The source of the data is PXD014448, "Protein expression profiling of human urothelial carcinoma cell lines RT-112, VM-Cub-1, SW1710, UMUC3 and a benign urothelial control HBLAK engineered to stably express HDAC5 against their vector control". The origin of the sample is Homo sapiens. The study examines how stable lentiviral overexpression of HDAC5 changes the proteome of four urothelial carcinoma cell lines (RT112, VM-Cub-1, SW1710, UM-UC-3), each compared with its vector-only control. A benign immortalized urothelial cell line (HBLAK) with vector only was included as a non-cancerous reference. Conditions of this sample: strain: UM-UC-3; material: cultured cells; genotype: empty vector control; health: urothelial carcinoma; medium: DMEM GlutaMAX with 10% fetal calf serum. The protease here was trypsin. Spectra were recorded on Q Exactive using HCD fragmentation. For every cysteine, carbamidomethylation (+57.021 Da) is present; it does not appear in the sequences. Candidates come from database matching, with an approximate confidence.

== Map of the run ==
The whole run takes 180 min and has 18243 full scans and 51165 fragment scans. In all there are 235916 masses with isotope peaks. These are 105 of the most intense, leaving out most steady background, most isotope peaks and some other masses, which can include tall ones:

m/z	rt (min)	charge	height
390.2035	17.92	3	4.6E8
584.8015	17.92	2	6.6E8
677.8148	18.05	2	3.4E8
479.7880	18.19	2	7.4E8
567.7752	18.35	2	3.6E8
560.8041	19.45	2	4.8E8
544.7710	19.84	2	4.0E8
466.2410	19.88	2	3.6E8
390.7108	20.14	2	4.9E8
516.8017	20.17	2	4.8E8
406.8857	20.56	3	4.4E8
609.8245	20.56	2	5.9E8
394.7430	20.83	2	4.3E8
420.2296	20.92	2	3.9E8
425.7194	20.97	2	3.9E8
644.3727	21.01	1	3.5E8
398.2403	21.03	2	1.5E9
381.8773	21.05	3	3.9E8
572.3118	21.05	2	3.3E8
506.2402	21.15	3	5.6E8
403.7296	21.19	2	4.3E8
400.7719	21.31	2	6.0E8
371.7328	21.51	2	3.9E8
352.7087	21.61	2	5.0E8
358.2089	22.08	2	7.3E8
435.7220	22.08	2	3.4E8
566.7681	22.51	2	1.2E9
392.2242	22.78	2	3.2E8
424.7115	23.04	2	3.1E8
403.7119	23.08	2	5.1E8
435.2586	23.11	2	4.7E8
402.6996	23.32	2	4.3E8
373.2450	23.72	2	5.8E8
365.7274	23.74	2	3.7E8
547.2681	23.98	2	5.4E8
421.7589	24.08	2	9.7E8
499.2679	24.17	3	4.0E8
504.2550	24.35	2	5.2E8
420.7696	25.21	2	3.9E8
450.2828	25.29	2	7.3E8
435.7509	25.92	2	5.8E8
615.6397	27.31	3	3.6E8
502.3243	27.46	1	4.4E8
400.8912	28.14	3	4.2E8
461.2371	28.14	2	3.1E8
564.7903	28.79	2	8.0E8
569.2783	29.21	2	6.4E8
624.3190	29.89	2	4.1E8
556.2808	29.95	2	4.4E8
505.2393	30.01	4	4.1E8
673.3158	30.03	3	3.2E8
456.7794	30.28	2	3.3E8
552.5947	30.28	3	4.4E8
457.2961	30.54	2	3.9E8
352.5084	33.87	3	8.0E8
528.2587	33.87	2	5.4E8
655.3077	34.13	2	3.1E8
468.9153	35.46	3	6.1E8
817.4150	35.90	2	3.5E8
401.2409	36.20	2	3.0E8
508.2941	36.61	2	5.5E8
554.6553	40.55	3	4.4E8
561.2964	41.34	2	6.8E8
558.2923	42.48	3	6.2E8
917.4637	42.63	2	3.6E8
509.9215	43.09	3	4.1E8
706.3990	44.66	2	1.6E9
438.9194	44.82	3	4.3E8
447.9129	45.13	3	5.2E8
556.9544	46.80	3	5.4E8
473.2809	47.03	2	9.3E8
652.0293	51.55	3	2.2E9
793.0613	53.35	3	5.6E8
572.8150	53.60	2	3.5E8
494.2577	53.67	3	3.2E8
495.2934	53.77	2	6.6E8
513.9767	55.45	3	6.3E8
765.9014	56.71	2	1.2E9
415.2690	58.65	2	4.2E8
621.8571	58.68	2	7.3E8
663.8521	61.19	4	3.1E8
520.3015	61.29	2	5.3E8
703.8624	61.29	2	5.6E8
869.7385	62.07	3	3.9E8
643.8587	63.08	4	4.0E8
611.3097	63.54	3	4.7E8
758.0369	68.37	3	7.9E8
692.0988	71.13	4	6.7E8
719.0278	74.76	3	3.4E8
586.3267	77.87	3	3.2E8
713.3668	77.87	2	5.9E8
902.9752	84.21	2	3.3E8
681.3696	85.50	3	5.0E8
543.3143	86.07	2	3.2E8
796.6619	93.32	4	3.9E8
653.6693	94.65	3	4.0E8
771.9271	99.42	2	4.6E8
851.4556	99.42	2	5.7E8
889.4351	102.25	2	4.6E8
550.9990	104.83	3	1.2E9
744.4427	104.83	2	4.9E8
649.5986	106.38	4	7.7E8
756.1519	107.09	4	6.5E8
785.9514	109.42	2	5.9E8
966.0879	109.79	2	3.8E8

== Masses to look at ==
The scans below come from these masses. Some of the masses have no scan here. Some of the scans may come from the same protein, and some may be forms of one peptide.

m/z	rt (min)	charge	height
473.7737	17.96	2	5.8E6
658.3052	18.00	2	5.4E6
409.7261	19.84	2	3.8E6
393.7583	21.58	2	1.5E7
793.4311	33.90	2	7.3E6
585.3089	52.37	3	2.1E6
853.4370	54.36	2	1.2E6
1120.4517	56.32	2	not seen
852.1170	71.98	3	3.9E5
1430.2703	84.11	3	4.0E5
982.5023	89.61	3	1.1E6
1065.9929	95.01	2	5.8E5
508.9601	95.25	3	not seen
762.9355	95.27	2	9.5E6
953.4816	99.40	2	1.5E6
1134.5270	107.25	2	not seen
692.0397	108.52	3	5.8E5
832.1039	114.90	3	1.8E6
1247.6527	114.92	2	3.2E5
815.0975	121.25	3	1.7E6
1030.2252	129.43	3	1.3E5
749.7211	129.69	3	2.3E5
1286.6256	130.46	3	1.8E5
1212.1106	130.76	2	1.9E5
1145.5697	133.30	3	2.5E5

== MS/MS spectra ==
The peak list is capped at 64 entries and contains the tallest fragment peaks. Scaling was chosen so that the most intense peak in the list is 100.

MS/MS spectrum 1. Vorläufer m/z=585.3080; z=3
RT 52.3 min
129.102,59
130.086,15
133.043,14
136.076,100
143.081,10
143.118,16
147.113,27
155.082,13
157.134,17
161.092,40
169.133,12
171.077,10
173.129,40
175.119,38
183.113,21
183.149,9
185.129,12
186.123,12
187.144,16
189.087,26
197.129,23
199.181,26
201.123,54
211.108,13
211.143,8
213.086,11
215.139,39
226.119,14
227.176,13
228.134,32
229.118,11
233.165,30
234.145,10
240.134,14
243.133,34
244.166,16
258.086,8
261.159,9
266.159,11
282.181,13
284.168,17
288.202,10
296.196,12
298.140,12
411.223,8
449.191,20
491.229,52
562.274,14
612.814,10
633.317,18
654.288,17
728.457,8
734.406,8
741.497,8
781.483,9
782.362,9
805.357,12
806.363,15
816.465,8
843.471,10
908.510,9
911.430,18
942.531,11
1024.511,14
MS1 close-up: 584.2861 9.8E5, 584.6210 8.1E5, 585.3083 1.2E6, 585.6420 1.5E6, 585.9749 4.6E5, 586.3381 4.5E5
Likeliest peptide: TSLEVSLLEKYPCSK
Chance of being right: 0.99
Also possible: n/a
From: Proteasome assembly chaperone 1 (PSMG1, O95456)
Peak identities: 129.10 (y(1)-H2O), 130.09 (y(1)-NH3), 133.04 (imm C(cam)), 136.08 (imm Y), 147.11 (y(1)), 161.09 (a(2)), 171.08 (b(2)-H2O), 189.09 (b(2)), 234.15 (y(2)), 491.23 (y(4)), 612.81 (y(10)++), 654.29 (y(5)), 843.47 (b(8)), 911.43 (y(7)), 1024.51 (y(8))

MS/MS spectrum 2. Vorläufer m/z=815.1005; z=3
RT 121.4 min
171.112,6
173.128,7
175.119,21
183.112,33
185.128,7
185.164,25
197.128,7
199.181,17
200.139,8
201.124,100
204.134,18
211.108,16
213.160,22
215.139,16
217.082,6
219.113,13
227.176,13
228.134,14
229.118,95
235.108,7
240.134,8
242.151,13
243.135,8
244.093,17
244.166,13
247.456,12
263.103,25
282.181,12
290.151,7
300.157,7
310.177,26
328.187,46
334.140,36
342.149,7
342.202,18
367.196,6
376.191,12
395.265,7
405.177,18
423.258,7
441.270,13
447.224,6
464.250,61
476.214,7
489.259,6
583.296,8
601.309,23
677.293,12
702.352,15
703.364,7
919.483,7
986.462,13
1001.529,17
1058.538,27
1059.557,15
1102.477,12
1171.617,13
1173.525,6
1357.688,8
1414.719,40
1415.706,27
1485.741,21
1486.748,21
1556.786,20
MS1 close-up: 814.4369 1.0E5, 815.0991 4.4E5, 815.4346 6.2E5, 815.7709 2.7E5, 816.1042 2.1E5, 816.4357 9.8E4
Likeliest peptide: EVVLLDFAAAGGELGWLTHPYGK
Chance of being right: 0.90
Also possible: n/a
From: Ephrin type-A receptor 2 (EPHA2, P29317)
Peak identities: 171.11 (int(LG)), 185.16 (int(VL-CO)), 197.13 (int(LT-H2O)), 199.18 (int(LL-CO)), 201.12 (a(2)), 204.13 (y(2)), 211.11 (b(2)-H2O), 213.16 (int(VL)), 215.14 (int(LT)), 219.11 (int(FA)), 227.18 (int(LL)), 229.12 (b(2)), 235.11 (int(DF-CO)), 243.14 (int(EL)), 244.09 (int(GGE)), 263.10 (int(DF)), 290.15 (int(FAA)), 300.16 (int(GEL)), 310.18 (b(3)-H2O), 328.19 (b(3)), 334.14 (int(DFA)), 342.20 (int(LLD)), 367.20 (y(3)), 405.18 (int(DFAA)), 423.26 (b(4)-H2O), 441.27 (b(4)), 447.22 (y(4)-NH3), 464.25 (y(4)), 601.31 (y(5)), 702.35 (y(6)), 1001.53 (y(8)), 1058.54 (y(9)), 1171.62 (y(10)), 1357.69 (y(12)), 1414.72 (y(13)), 1485.74 (y(14)), 1486.75 (y(14) isotope), 1556.79 (y(15))

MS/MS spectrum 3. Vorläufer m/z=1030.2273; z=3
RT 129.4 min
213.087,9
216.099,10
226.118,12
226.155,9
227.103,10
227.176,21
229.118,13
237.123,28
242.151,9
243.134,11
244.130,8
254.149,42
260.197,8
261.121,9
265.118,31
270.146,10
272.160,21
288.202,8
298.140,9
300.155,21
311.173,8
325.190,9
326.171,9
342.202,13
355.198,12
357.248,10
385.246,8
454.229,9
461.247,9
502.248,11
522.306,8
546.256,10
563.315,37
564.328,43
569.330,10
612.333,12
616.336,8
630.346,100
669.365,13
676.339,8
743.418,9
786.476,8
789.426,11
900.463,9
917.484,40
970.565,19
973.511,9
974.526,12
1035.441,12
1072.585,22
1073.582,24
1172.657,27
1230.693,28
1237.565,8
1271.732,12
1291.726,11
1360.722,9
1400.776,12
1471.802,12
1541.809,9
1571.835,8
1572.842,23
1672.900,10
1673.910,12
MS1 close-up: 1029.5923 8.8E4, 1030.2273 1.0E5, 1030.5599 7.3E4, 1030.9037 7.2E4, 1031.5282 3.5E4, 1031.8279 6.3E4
Likeliest peptide: LLDKATSQLLLETDWESILQICDLIR as its M+2 isotope
Chance of being right: 0.90
Also possible: n/a
From: Hepatocyte growth factor-regulated tyrosine kinase substrate (HGS, O14964)
Peak identities: 227.18 (b(2)), 288.20 (y(2)), 342.20 (b(3)), 563.32 (y(9)-H2O++), 676.34 (y(5)), 789.43 (y(6)), 900.46 (y(7)-NH3), 917.48 (y(7)), 970.57 (b(9)), 1230.69 (y(10))

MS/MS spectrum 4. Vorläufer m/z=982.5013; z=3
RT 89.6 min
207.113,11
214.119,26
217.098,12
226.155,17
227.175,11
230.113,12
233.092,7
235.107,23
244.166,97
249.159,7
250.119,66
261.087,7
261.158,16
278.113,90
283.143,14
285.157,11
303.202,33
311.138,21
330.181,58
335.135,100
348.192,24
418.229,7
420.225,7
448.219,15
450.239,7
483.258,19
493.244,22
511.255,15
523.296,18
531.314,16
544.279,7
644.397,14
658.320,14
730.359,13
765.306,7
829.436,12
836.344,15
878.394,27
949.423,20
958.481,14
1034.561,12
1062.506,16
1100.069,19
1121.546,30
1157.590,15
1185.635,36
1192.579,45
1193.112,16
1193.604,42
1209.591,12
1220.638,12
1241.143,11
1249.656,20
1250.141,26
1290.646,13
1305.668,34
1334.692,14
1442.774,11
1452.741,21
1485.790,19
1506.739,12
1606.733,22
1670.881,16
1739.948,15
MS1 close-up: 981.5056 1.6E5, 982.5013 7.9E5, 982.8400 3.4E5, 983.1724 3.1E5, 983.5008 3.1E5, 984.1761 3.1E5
Likeliest peptide: NYGILADATEQVGQHKDAYQVILDGVK
Chance of being right: 0.99
Also possible: n/a
From: Apoptosis inhibitor 5 (API5, Q9BZZ5)
Peak identities: 250.12 (a(2)), 261.09 (b(2)-NH3), 278.11 (b(2)), 285.16 (int(QVG)), 303.20 (y(3)), 335.14 (b(3)), 418.23 (y(4)), 420.23 (a(4)), 448.22 (b(4)), 531.31 (y(5)), 544.28 (b(5)-NH3), 644.40 (y(6)), 1100.07 (y(20)++), 1157.59 (y(21)++), 1193.11 (y(22)++), 1193.60 (y(22)++ isotope), 1220.64 (y(11)), 1241.14 (y(23)-NH3++), 1249.66 (y(23)++), 1334.69 (y(25)++), 1485.79 (y(13)), 1670.88 (y(15))

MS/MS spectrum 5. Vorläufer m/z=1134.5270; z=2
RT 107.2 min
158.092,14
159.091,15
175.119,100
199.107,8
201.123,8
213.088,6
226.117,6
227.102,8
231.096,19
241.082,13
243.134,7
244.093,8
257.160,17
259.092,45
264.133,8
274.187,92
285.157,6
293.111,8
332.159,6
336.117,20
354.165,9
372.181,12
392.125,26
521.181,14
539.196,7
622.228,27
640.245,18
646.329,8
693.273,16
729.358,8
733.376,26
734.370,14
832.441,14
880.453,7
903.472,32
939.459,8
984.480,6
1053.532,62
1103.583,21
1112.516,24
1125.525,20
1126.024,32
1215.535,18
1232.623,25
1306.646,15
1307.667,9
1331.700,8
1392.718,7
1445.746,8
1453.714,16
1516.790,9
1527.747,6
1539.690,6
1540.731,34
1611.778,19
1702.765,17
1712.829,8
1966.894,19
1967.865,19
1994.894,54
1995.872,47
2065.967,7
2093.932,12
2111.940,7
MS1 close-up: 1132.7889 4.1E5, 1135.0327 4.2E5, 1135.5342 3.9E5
Likeliest peptide: no peptide assigned

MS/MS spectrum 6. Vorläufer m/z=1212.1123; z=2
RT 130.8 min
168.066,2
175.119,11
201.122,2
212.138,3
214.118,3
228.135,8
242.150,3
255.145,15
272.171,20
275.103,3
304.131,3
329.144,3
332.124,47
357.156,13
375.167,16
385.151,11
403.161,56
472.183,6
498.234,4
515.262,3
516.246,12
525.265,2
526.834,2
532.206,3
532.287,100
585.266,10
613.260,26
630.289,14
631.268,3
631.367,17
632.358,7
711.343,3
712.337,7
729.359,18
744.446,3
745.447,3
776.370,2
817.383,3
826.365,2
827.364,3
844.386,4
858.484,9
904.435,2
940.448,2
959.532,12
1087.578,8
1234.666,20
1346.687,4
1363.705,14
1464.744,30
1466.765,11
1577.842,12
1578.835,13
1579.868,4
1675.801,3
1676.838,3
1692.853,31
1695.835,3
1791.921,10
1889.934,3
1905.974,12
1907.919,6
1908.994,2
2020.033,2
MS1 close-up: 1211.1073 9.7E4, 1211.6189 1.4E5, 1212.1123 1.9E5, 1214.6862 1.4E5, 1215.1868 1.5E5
Likeliest peptide: not identified

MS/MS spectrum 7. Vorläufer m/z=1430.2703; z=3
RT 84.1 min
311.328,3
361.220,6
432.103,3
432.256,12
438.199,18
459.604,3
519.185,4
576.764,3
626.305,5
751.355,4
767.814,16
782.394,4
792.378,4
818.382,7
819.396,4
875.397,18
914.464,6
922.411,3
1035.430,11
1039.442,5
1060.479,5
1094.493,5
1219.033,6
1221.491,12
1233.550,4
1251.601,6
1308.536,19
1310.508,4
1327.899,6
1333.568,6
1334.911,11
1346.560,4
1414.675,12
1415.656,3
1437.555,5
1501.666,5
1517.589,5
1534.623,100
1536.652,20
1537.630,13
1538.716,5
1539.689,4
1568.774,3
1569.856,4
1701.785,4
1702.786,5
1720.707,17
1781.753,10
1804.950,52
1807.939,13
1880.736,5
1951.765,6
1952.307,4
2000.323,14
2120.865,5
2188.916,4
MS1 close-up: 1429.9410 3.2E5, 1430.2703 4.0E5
Likeliest peptide: WTPPQDSGGREDIVYSVTCEQ[+0.9840]CWPESGECGPCEASVR as its M+2 isotope
Chance of being right: 0.80
Also possible: WTPPQDSGGREDIVYSVTCEQCWPESGECGPCEASVR as its M+3 isotope 0.05; WTPPQ[+0.9840]DSGGREDIVYSVTCEQCWPESGECGPCEASVR as its M+2 isotope 0.05
Deamidation and a 13C precursor both add about 1 Da.
From: Ephrin type-A receptor 2 (EPHA2, P29317)
Peak identities (top candidate): 361.22 (y(3)), 432.26 (y(4)), 438.20 (y(8)++), 767.81 (y(14)++), 818.38 (y(7)), 875.40 (y(8)), 1035.43 (y(9)), 1221.49 (y(11)), 1308.54 (y(12)), 1437.56 (y(13)), 1517.59 (y(14)-NH3), 1534.62 (y(14)), 1538.72 (b(14)), 1701.79 (b(15)), 1702.79 (b(15) isotope), 1720.71 (y(15)), 1781.75 (y(31)++), 1880.74 (y(16)), 1951.77 (y(34)++), 2000.32 (y(35)++)

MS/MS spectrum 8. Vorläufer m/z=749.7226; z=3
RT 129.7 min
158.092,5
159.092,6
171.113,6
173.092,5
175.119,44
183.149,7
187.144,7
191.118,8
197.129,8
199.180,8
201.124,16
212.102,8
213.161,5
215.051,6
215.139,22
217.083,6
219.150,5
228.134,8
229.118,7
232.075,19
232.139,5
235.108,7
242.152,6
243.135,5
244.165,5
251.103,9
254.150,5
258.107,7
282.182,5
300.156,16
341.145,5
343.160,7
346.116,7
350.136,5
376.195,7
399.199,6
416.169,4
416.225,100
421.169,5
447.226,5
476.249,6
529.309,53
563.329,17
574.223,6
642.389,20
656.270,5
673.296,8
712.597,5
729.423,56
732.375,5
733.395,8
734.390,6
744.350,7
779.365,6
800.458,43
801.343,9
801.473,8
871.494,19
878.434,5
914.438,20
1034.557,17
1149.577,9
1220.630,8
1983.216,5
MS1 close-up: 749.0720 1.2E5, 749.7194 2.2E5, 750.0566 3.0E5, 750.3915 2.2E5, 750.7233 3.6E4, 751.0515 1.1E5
Likeliest peptide: ACNLDVAGIIADYAASLLPSGR
Chance of being right: 0.99
Also possible: n/a
From: Beta-citrylglutamate synthase B (RIMKLB, Q9ULI2)
Peak identities: 158.09 (y(1)-NH3), 171.11 (int(VA)), 175.12 (y(1)), 201.12 (int(SL)), 228.13 (int(NL)), 229.12 (int(LD)), 232.08 (b(2)), 232.14 (y(2)), 235.11 (int(YA)), 300.16 (int(IAD)), 343.16 (int(NLD)), 346.12 (b(3)), 350.14 (int(ADY)), 399.20 (y(4)-NH3), 416.23 (y(4)), 421.17 (int(ADYA)), 529.31 (y(5)), 574.22 (b(5)), 642.39 (y(6)), 656.27 (b(6)-NH3), 673.30 (b(6)), 729.42 (y(7)), 800.46 (y(8)), 801.34 (b(8)), 871.49 (y(9)), 914.44 (b(9)), 1034.56 (y(10)), 1149.58 (y(11)), 1220.63 (y(12))

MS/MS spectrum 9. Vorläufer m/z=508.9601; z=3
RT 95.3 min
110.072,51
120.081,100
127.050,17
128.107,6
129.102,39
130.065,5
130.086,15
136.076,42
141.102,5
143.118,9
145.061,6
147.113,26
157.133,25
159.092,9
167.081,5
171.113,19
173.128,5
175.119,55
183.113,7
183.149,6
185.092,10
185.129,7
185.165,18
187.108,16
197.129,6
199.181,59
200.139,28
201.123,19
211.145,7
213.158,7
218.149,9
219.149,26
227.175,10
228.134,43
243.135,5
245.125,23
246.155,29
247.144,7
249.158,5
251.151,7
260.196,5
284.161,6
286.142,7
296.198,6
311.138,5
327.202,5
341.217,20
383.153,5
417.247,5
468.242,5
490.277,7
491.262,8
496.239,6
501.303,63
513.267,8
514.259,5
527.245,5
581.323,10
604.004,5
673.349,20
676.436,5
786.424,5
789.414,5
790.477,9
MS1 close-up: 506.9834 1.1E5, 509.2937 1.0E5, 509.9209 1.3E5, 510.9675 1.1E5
Likeliest peptide: GDINILLIGDPSVAK
Chance of being right: 0.98
Also possible: n/a
From: DNA replication licensing factor MCM3 (MCM3, P25205)
Peak identities: 129.10 (y(1)-H2O), 130.09 (y(1)-NH3), 145.06 (a(2)), 147.11 (y(1)), 200.14 (y(2)-H2O), 201.12 (y(2)-NH3), 218.15 (y(2)), 251.15 (y(5)++), 286.14 (b(3)), 383.15 (b(4)-NH3), 496.24 (b(5)-NH3), 501.30 (y(5)), 513.27 (b(5)), 673.35 (y(7)), 786.42 (y(8))

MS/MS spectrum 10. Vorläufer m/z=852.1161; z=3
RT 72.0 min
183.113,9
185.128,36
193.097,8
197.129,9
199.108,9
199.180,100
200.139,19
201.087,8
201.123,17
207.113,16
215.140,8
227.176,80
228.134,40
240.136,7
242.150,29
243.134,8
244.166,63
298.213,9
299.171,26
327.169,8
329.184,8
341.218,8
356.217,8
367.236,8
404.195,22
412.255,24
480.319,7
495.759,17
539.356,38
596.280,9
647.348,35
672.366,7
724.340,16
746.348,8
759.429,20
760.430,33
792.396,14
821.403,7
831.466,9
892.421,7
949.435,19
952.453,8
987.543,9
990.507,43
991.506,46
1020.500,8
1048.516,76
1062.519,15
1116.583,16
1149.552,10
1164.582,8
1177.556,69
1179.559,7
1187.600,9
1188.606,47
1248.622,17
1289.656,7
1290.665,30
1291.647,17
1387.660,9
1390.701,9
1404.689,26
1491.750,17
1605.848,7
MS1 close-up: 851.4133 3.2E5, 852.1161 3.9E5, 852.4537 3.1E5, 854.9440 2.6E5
Likeliest peptide: LIIQSSNGHITTTPTPTQFLCPK
Chance of being right: 0.90
Also possible: n/a
From: Transcription factor Jun (JUN, P05412)
Peak identities: 199.18 (a(2)), 227.18 (b(2)), 244.17 (y(2)), 327.17 (int(PTQ)), 329.18 (int(IQS)), 404.20 (y(3)), 495.76 (y(8)++), 792.40 (y(6)), 990.51 (y(8)), 991.51 (y(18)-H2O++), 1164.58 (y(21)++), 1188.61 (y(10)), 1289.66 (y(11)), 1390.70 (y(12)), 1491.75 (y(13))
Further peaks fit a co-eluting peptide: IALNLEGCALSQGSLR, 2+, precursor 851.45. Ions: 185.13 (b(2)), 298.21 (b(3)), 412.26 (b(4)), 647.35 (y(6)), 760.43 (y(7)), 831.47 (y(8)), 1048.52 (y(10)), 1177.56 (y(11)), 1404.69 (y(13))

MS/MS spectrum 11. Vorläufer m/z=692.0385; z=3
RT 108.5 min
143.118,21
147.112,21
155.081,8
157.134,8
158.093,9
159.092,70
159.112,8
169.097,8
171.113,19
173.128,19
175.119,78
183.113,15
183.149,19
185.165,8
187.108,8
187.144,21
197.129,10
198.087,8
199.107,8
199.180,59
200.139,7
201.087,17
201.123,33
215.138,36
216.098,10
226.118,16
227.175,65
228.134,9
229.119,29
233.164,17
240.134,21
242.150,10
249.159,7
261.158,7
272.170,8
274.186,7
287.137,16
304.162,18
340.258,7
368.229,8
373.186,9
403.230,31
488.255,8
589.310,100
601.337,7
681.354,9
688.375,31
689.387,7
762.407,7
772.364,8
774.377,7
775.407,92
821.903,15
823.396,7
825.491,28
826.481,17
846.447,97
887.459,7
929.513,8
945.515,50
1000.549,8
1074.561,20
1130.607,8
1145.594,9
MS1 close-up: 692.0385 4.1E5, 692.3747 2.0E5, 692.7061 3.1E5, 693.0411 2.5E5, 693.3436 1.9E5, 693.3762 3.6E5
Likeliest peptide: LLLTCLSQAEVASVWVER
Chance of being right: 0.99
Also possible: n/a
From: Protein SAAL1 (SAAL1, Q96ER3)
Peak identities: 143.12 (int(VA-CO)), 158.09 (y(1)-NH3), 159.09 (imm W), 159.11 (int(SV-CO)), 169.10 (int(SV-H2O)), 171.11 (int(VA)), 173.13 (int(LS-CO)), 175.12 (y(1)), 183.11 (int(LS-H2O)), 187.11 (int(SV)), 187.14 (int(LT-CO)), 197.13 (int(LT-H2O)), 198.09 (int(SQ-H2O)), 199.18 (a(2)), 201.09 (int(AE)), 201.12 (int(LS)), 215.14 (int(LT)), 216.10 (int(SQ)), 227.18 (b(2)), 229.12 (int(EV)), 287.14 (y(2)-NH3), 304.16 (y(2)), 340.26 (b(3)), 373.19 (int(SVW)), 403.23 (y(3)), 488.26 (int(LLTC)), 589.31 (y(4)), 601.34 (b(5)), 688.38 (y(5)), 775.41 (y(6)), 846.45 (y(7)), 929.51 (b(8)), 945.52 (y(8)), 1000.55 (b(9)), 1074.56 (y(9)), 1145.59 (y(10))

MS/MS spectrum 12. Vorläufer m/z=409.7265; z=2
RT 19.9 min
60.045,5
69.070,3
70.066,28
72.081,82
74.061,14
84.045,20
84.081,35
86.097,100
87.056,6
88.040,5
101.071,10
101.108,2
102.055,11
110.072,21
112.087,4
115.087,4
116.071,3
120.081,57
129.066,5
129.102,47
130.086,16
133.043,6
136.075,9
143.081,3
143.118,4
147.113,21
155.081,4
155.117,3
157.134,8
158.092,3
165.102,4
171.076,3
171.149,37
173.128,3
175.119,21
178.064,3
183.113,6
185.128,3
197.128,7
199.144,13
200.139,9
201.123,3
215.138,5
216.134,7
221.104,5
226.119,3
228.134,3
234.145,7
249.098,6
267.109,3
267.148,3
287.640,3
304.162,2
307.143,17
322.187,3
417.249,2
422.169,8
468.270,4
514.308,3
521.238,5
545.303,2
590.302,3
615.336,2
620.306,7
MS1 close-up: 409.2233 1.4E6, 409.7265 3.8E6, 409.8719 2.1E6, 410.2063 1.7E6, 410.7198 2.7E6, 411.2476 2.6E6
Likeliest peptide: VVVVDCK
Chance of being right: 0.99
Also possible: n/a
From: Mitochondrial import inner membrane translocase subunit TIM50 (TIMM50, Q3ZCQ8)
Peak identities: 72.08 (imm V), 84.08 (imm K-NH3), 88.04 (imm D), 101.11 (imm K), 129.10 (y(1)-H2O), 130.09 (y(1)-NH3), 133.04 (imm C(cam)), 147.11 (y(1)), 171.15 (a(2)), 199.14 (b(2)), 307.14 (y(2)), 422.17 (y(3)), 521.24 (y(4)), 620.31 (y(5))

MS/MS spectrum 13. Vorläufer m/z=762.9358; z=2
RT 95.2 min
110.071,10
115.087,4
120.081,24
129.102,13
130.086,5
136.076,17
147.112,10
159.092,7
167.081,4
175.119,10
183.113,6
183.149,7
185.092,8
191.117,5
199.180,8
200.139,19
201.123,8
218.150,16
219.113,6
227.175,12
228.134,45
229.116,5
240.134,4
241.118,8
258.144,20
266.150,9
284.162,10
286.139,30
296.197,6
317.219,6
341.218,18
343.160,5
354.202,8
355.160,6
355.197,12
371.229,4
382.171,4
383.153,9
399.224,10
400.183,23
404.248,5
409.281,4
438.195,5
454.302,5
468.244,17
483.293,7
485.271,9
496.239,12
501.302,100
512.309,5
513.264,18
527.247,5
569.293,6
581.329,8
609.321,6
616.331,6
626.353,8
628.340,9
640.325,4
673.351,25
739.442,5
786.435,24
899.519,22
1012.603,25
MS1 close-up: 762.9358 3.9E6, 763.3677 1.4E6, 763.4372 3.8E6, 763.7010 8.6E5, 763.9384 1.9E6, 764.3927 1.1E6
Same neutral mass as scan 9, at another charge and at about the same time. The peaks in common include that scan's b(3), b(5), y(1), y(2), y(5), y(7) and y(8).
Likeliest peptide: GDINILLIGDPSVAK
Chance of being right: 0.99
Also possible: n/a
From: DNA replication licensing factor MCM3 (MCM3, P25205)
Peak identities: 129.10 (y(1)-H2O), 130.09 (y(1)-NH3), 147.11 (y(1)), 167.08 (int(PS-H2O)), 185.09 (int(PS)), 199.18 (int(IL-CO)), 200.14 (y(2)-H2O), 201.12 (y(2)-NH3), 218.15 (y(2)), 227.18 (int(IL)), 228.13 (int(IN)), 229.12 (int(DI)), 258.14 (a(3)), 266.15 (int(PSV-H2O)), 284.16 (int(PSV)), 286.14 (b(3)), 317.22 (y(3)), 341.22 (int(INI)), 343.16 (int(DIN)), 355.20 (int(PSVA)), 382.17 (b(4)-H2O), 383.15 (b(4)-NH3), 399.22 (int(LIGD)), 400.18 (b(4)), 404.25 (y(4)), 454.30 (int(INIL)), 483.29 (y(5)-H2O), 485.27 (a(5)), 496.24 (b(5)-NH3), 501.30 (y(5)), 513.26 (b(5)), 609.32 (b(6)-NH3), 616.33 (y(6)), 626.35 (b(6)), 673.35 (y(7)), 786.44 (y(8)), 899.52 (y(9)), 1012.60 (y(10))

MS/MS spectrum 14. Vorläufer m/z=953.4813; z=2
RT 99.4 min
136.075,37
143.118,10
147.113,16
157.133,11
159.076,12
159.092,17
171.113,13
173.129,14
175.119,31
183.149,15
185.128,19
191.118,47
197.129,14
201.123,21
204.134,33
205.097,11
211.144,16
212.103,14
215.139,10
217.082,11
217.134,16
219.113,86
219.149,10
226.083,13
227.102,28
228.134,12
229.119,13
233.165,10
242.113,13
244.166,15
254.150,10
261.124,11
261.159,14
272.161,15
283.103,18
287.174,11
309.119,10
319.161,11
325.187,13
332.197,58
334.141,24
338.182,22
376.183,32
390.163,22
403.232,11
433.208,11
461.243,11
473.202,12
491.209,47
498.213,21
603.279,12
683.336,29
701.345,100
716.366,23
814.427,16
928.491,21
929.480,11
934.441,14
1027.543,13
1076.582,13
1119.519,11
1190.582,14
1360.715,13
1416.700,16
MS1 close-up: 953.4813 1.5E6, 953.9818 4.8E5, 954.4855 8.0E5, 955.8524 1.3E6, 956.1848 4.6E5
Likeliest peptide: not identified

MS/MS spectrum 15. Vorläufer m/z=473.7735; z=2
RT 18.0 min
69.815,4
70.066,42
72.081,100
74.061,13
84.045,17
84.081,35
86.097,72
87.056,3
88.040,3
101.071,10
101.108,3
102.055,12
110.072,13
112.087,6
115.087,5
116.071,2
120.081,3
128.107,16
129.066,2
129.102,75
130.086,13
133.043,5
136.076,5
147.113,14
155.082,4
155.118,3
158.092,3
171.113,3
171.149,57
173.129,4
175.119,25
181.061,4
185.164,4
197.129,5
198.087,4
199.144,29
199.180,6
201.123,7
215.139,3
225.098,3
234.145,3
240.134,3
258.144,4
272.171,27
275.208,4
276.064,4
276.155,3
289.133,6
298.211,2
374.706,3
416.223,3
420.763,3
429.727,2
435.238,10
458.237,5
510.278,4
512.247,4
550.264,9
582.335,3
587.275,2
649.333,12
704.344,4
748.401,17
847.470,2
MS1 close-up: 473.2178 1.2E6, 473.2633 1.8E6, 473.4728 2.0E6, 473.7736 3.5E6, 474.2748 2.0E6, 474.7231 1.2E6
Relative to scan 12, this peptide measures about 128.09 Da heavier. Recurring here: scan 12's b(2) and y(1). Shifted by that mass: that scan's y(2) to 435.24 (y(3) here), y(3) to 550.26 (y(4) here), y(4) to 649.33 (y(5) here), y(5) to 748.40 (y(6) here).
Likeliest peptide: VVVVDCKK
Chance of being right: 0.99
Also possible: n/a
From: Mitochondrial import inner membrane translocase subunit TIM50 (TIMM50, Q3ZCQ8)
Peak identities: 72.08 (imm V), 84.08 (imm K-NH3), 88.04 (imm D), 101.11 (imm K), 129.10 (y(1)-H2O), 130.09 (y(1)-NH3), 133.04 (imm C(cam)), 147.11 (y(1)), 171.15 (a(2)), 199.14 (b(2)), 275.21 (y(2)), 298.21 (b(3)), 374.71 (y(6)++), 435.24 (y(3)), 550.26 (y(4)), 649.33 (y(5)), 748.40 (y(6)), 847.47 (y(7))

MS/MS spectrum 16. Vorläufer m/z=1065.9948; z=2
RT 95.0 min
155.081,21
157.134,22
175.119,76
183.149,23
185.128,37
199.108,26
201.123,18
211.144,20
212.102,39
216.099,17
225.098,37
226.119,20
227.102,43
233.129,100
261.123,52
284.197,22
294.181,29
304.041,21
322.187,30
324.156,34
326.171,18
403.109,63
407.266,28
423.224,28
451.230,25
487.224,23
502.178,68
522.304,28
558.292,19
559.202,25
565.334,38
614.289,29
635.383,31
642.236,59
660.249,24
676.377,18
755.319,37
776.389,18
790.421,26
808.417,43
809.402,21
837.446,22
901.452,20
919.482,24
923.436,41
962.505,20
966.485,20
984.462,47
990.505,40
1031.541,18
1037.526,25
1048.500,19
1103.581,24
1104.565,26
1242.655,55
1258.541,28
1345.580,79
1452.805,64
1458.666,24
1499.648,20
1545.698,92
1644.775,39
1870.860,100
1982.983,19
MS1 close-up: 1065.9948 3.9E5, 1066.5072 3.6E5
Likeliest peptide: YPPEVSISGYDDNWYLGR
Chance of being right: 0.99
Also possible: n/a
From: Nectin-2 (NECTIN2, Q92692)
Peak identities: 175.12 (y(1)), 233.13 (a(2)), 261.12 (b(2)), 324.16 (int(PPE)), 326.17 (int(PEV)), 423.22 (int(PPEV)), 487.22 (b(4)), 808.42 (y(6)), 923.44 (y(7)), 984.46 (y(17)++), 1258.54 (y(10)), 1345.58 (y(11)), 1458.67 (y(12)), 1545.70 (y(13)), 1644.78 (y(14)), 1870.86 (y(16))

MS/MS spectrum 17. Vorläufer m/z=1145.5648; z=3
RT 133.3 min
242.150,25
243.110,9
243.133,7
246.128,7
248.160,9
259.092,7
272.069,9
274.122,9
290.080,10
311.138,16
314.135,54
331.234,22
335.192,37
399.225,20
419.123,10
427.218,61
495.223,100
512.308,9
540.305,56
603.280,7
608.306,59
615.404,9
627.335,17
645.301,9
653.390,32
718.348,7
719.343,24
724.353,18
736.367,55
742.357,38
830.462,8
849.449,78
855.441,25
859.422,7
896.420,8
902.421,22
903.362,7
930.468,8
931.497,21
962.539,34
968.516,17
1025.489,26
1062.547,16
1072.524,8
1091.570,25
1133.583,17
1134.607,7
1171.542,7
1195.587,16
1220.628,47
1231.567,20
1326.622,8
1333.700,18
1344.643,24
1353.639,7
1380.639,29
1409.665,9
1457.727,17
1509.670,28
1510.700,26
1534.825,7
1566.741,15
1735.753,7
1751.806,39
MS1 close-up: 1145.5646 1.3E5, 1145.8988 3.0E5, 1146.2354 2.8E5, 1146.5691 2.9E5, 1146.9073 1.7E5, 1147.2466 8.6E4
Likeliest peptide: IIPTDIISDLSECLINQECEEILQICSTK
Chance of being right: 0.99
Also possible: n/a
From: Antiviral innate immune response receptor RIG-I (RIGI, O95786)
Peak identities: 242.15 (int(LQ)), 243.11 (int(NQ)), 243.13 (int(EI)), 246.13 (int(CL-CO)), 248.16 (y(2)), 259.09 (int(EE)), 272.07 (int(EC-H2O)), 274.12 (int(CL)), 290.08 (int(EC)), 314.14 (int(PTD)), 335.19 (y(3)), 419.12 (int(ECE)), 427.22 (int(IPTD)), 495.22 (y(4)), 512.31 (a(5)), 540.31 (b(5)), 608.31 (y(5)), 627.34 (int(PTDIIS)), 653.39 (b(6)), 718.35 (y(6)-H2O), 719.34 (y(6)-NH3), 736.37 (y(6)), 849.45 (y(7)), 962.54 (y(8)), 968.52 (b(9)), 1091.57 (y(9)), 1220.63 (y(10)), 1326.62 (y(22)-NH3++), 1380.64 (y(11)), 1457.73 (b(13)), 1509.67 (y(12)), 1751.81 (y(14))

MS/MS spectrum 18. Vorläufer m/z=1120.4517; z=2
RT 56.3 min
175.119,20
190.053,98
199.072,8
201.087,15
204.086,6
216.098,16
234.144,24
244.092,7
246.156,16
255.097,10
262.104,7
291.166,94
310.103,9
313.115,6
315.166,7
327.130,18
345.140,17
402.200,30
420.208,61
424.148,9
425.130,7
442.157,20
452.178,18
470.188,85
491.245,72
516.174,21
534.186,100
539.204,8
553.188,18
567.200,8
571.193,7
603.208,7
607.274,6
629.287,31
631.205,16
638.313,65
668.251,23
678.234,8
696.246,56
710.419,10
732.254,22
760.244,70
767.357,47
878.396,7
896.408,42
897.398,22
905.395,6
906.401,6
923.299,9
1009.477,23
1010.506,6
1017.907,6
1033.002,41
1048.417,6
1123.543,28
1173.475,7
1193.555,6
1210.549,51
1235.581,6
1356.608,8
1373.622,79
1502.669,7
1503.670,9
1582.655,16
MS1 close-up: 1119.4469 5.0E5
Likeliest peptide: TMEDM[+15.9949]NEYSNIEEFAEGSK
Chance of being right: 0.80
Also possible: TM[+15.9949]EDMNEYSNIEEFAEGSK 0.15
Localization is not certain.
From: Heterogeneous nuclear ribonucleoprotein D-like (HNRNPDL, O14979)
Peak identities (top candidate): 201.09 (int(AE)), 216.10 (int(NE-CO)), 234.14 (y(2)), 244.09 (int(NE)), 291.17 (y(3)), 315.17 (int(SNI)), 345.14 (int(AEGS)), 402.20 (y(4)-H2O), 420.21 (y(4)), 491.25 (y(5)), 638.31 (y(6)), 767.36 (y(7)), 878.40 (y(8)-H2O), 1009.48 (y(9)), 1210.55 (y(11)), 1373.62 (y(12)), 1502.67 (y(13)), 1503.67 (y(13) isotope)

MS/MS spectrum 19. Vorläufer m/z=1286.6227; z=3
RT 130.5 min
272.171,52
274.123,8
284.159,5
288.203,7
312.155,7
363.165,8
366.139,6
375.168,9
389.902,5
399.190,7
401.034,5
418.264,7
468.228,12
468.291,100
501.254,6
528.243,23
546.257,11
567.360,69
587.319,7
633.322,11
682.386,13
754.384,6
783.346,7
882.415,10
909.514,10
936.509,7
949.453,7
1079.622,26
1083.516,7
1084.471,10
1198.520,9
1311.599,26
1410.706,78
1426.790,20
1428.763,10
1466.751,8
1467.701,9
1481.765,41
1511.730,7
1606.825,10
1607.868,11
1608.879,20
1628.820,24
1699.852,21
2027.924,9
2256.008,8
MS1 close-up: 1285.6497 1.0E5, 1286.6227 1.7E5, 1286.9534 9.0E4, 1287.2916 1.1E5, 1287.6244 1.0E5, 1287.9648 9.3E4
Likeliest peptide: LLCSGHDVSDGGLVTCLLEMAFAGNCGLQVDVPVPR as its M+1 isotope
Chance of being right: 0.90
Also possible: n/a
From: Phosphoribosylformylglycinamidine synthase (PFAS, O15067)
Peak identities: 272.17 (y(2)), 274.12 (int(LC)), 312.16 (int(DVP)), 375.17 (int(TCL)), 468.29 (y(4)), 567.36 (y(5)), 682.39 (y(6)), 783.35 (b(7)), 882.42 (b(8)), 909.51 (y(8)), 949.45 (b(18)++), 1079.62 (y(10)), 1084.47 (b(10)), 1198.52 (b(12)), 1311.60 (b(13)), 1410.71 (y(13)), 1481.77 (y(14)), 1511.73 (b(15)), 1628.82 (y(15)), 1699.85 (y(16))

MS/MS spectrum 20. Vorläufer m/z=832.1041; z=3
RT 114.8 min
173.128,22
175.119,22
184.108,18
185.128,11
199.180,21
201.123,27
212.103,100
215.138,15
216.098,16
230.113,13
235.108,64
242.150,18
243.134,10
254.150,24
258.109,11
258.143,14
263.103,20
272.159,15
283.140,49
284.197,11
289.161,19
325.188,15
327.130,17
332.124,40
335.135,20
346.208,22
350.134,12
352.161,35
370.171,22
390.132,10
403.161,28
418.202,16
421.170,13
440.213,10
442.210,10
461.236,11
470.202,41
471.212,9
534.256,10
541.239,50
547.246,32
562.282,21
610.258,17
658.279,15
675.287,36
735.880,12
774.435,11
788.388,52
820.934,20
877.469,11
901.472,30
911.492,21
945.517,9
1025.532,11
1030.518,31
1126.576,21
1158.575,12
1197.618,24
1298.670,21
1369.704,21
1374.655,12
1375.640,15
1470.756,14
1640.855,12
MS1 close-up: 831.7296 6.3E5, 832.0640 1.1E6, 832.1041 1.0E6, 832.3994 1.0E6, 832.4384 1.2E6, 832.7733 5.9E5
Likeliest peptide: [-17.0265]-QFPNASLIGLTATATNHVLTDAQK
Chance of being right: 0.99
Also possible: n/a
From: ATP-dependent DNA helicase Q1 (RECQL, P46063)
Peak identities: 254.15 (int(ASL-H2O)), 258.14 (y(2)-NH3), 272.16 (int(ASL)), 283.14 (int(PNA)), 284.20 (int(LIG)), 346.21 (y(3)), 370.17 (int(PNAS)), 442.21 (a(4)), 461.24 (y(4)), 470.20 (b(4)), 541.24 (b(5)), 562.28 (y(5)), 610.26 (b(6)-H2O), 735.88 (y(14)++), 774.44 (y(7)), 820.93 (y(16)++), 877.47 (y(17)++), 901.47 (b(18)-H2O++), 911.49 (y(8)), 1025.53 (y(9)), 1126.58 (y(10)), 1197.62 (y(11)), 1298.67 (y(12)), 1369.70 (y(13)), 1470.76 (y(14)), 1640.86 (y(16))
Further peaks fit a co-eluting peptide: DFSALESQLQDTQELLQEENR, 3+, precursor 831.73. Ions: 175.12 (y(1)), 263.10 (b(2)), 289.16 (y(2)), 350.13 (b(3)), 418.20 (y(3)), 421.17 (b(4)), 534.26 (b(5)), 547.25 (y(4)), 788.39 (y(6)), 1030.52 (y(8)), 1158.58 (y(9)), 1374.66 (y(11))

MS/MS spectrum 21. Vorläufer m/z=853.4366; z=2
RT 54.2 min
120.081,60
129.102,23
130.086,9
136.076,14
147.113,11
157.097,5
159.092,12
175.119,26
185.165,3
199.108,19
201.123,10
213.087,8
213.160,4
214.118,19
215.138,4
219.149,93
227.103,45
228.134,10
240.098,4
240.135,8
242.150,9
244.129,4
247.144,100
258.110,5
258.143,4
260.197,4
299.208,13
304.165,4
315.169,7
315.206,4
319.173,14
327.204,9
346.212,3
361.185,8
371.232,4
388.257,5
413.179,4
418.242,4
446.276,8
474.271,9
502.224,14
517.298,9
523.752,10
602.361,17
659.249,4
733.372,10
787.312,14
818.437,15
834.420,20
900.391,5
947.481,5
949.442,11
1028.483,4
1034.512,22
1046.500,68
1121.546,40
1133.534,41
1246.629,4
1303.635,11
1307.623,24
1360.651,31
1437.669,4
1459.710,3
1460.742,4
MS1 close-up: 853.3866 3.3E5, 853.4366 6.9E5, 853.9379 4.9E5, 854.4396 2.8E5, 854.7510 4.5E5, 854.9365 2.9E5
Likeliest peptide: VFVGGLSPDTSEEQIK
Chance of being right: 0.99
Also possible: n/a
From: Heterogeneous nuclear ribonucleoprotein D-like (HNRNPDL, O14979)
Peak identities: 120.08 (imm F), 129.10 (y(1)-H2O), 130.09 (y(1)-NH3), 147.11 (y(1)), 157.10 (int(VG)), 201.12 (int(LS)), 213.09 (int(PD)), 214.12 (int(VGG)), 219.15 (a(2)), 228.13 (int(GGL)), 240.10 (int(EQ-H2O)), 240.14 (int(GLS-H2O)), 242.15 (int(QI)), 247.14 (b(2)), 258.11 (int(EQ)), 258.14 (int(GLS)), 260.20 (y(2)), 304.17 (int(FVG)), 327.20 (int(VGGL)), 346.21 (b(3)), 361.19 (int(FVGG)), 371.23 (y(3)-NH3), 388.26 (y(3)), 517.30 (y(4)), 523.75 (y(9)++), 659.25 (int(PDTSEE)), 733.37 (y(6)), 834.42 (y(7)), 949.44 (y(8)), 1028.48 (y(9)-H2O), 1046.50 (y(9)), 1133.53 (y(10)), 1303.64 (y(12)), 1360.65 (y(13))

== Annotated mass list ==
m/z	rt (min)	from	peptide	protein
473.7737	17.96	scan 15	VVVVDCKK	TIMM50
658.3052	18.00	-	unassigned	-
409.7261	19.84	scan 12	VVVVDCK	TIMM50
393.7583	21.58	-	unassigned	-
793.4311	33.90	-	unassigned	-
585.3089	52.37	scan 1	TSLEVSLLEKYPCSK	PSMG1
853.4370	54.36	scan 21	VFVGGLSPDTSEEQIK	HNRNPDL
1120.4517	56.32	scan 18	TMEDM[+15.9949]NEYSNIEEFAEGSK (site uncertain)	HNRNPDL
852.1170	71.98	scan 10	LIIQSSNGHITTTPTPTQFLCPK	JUN
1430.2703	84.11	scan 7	WTPPQDSGGREDIVYSVTCEQ[+0.9840]CWPESGECGPCEASVR as its M+2 isotope (uncertain)	EPHA2
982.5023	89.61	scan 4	NYGILADATEQVGQHKDAYQVILDGVK	API5
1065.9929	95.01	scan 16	YPPEVSISGYDDNWYLGR	NECTIN2
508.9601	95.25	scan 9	GDINILLIGDPSVAK	MCM3
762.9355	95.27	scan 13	GDINILLIGDPSVAK	MCM3
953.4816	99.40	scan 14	unassigned	-
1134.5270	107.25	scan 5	unassigned	-
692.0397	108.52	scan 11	LLLTCLSQAEVASVWVER	SAAL1
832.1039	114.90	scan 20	[-17.0265]-QFPNASLIGLTATATNHVLTDAQK	RECQL
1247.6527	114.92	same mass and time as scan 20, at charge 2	[-17.0265]-QFPNASLIGLTATATNHVLTDAQK	RECQL
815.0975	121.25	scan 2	EVVLLDFAAAGGELGWLTHPYGK	EPHA2
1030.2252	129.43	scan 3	LLDKATSQLLLETDWESILQICDLIR as its M+2 isotope	HGS
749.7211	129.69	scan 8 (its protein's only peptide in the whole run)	ACNLDVAGIIADYAASLLPSGR	RIMKLB (rests on one peptide)
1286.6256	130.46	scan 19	LLCSGHDVSDGGLVTCLLEMAFAGNCGLQVDVPVPR as its M+1 isotope	PFAS
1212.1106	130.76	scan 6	unassigned	-
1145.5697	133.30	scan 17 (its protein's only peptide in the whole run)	IIPTDIISDLSECLINQECEEILQICSTK	RIGI (rests on one peptide)

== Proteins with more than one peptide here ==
- Scans 2 and 7: 2 peptides of Ephrin type-A receptor 2 (EPHA2, P29317). These scans cover residues 28-50 and 348-384 of its 976 residues.
- Scans 12 and 15: 2 peptides of Mitochondrial import inner membrane translocase subunit TIM50 (TIMM50, Q3ZCQ8). These scans cover residues 244-251 of its 353 residues.
- Scans 18 and 21: 2 peptides of Heterogeneous nuclear ribonucleoprotein D-like (HNRNPDL, O14979). These scans cover residues 119-137 and 235-250 of its 420 residues.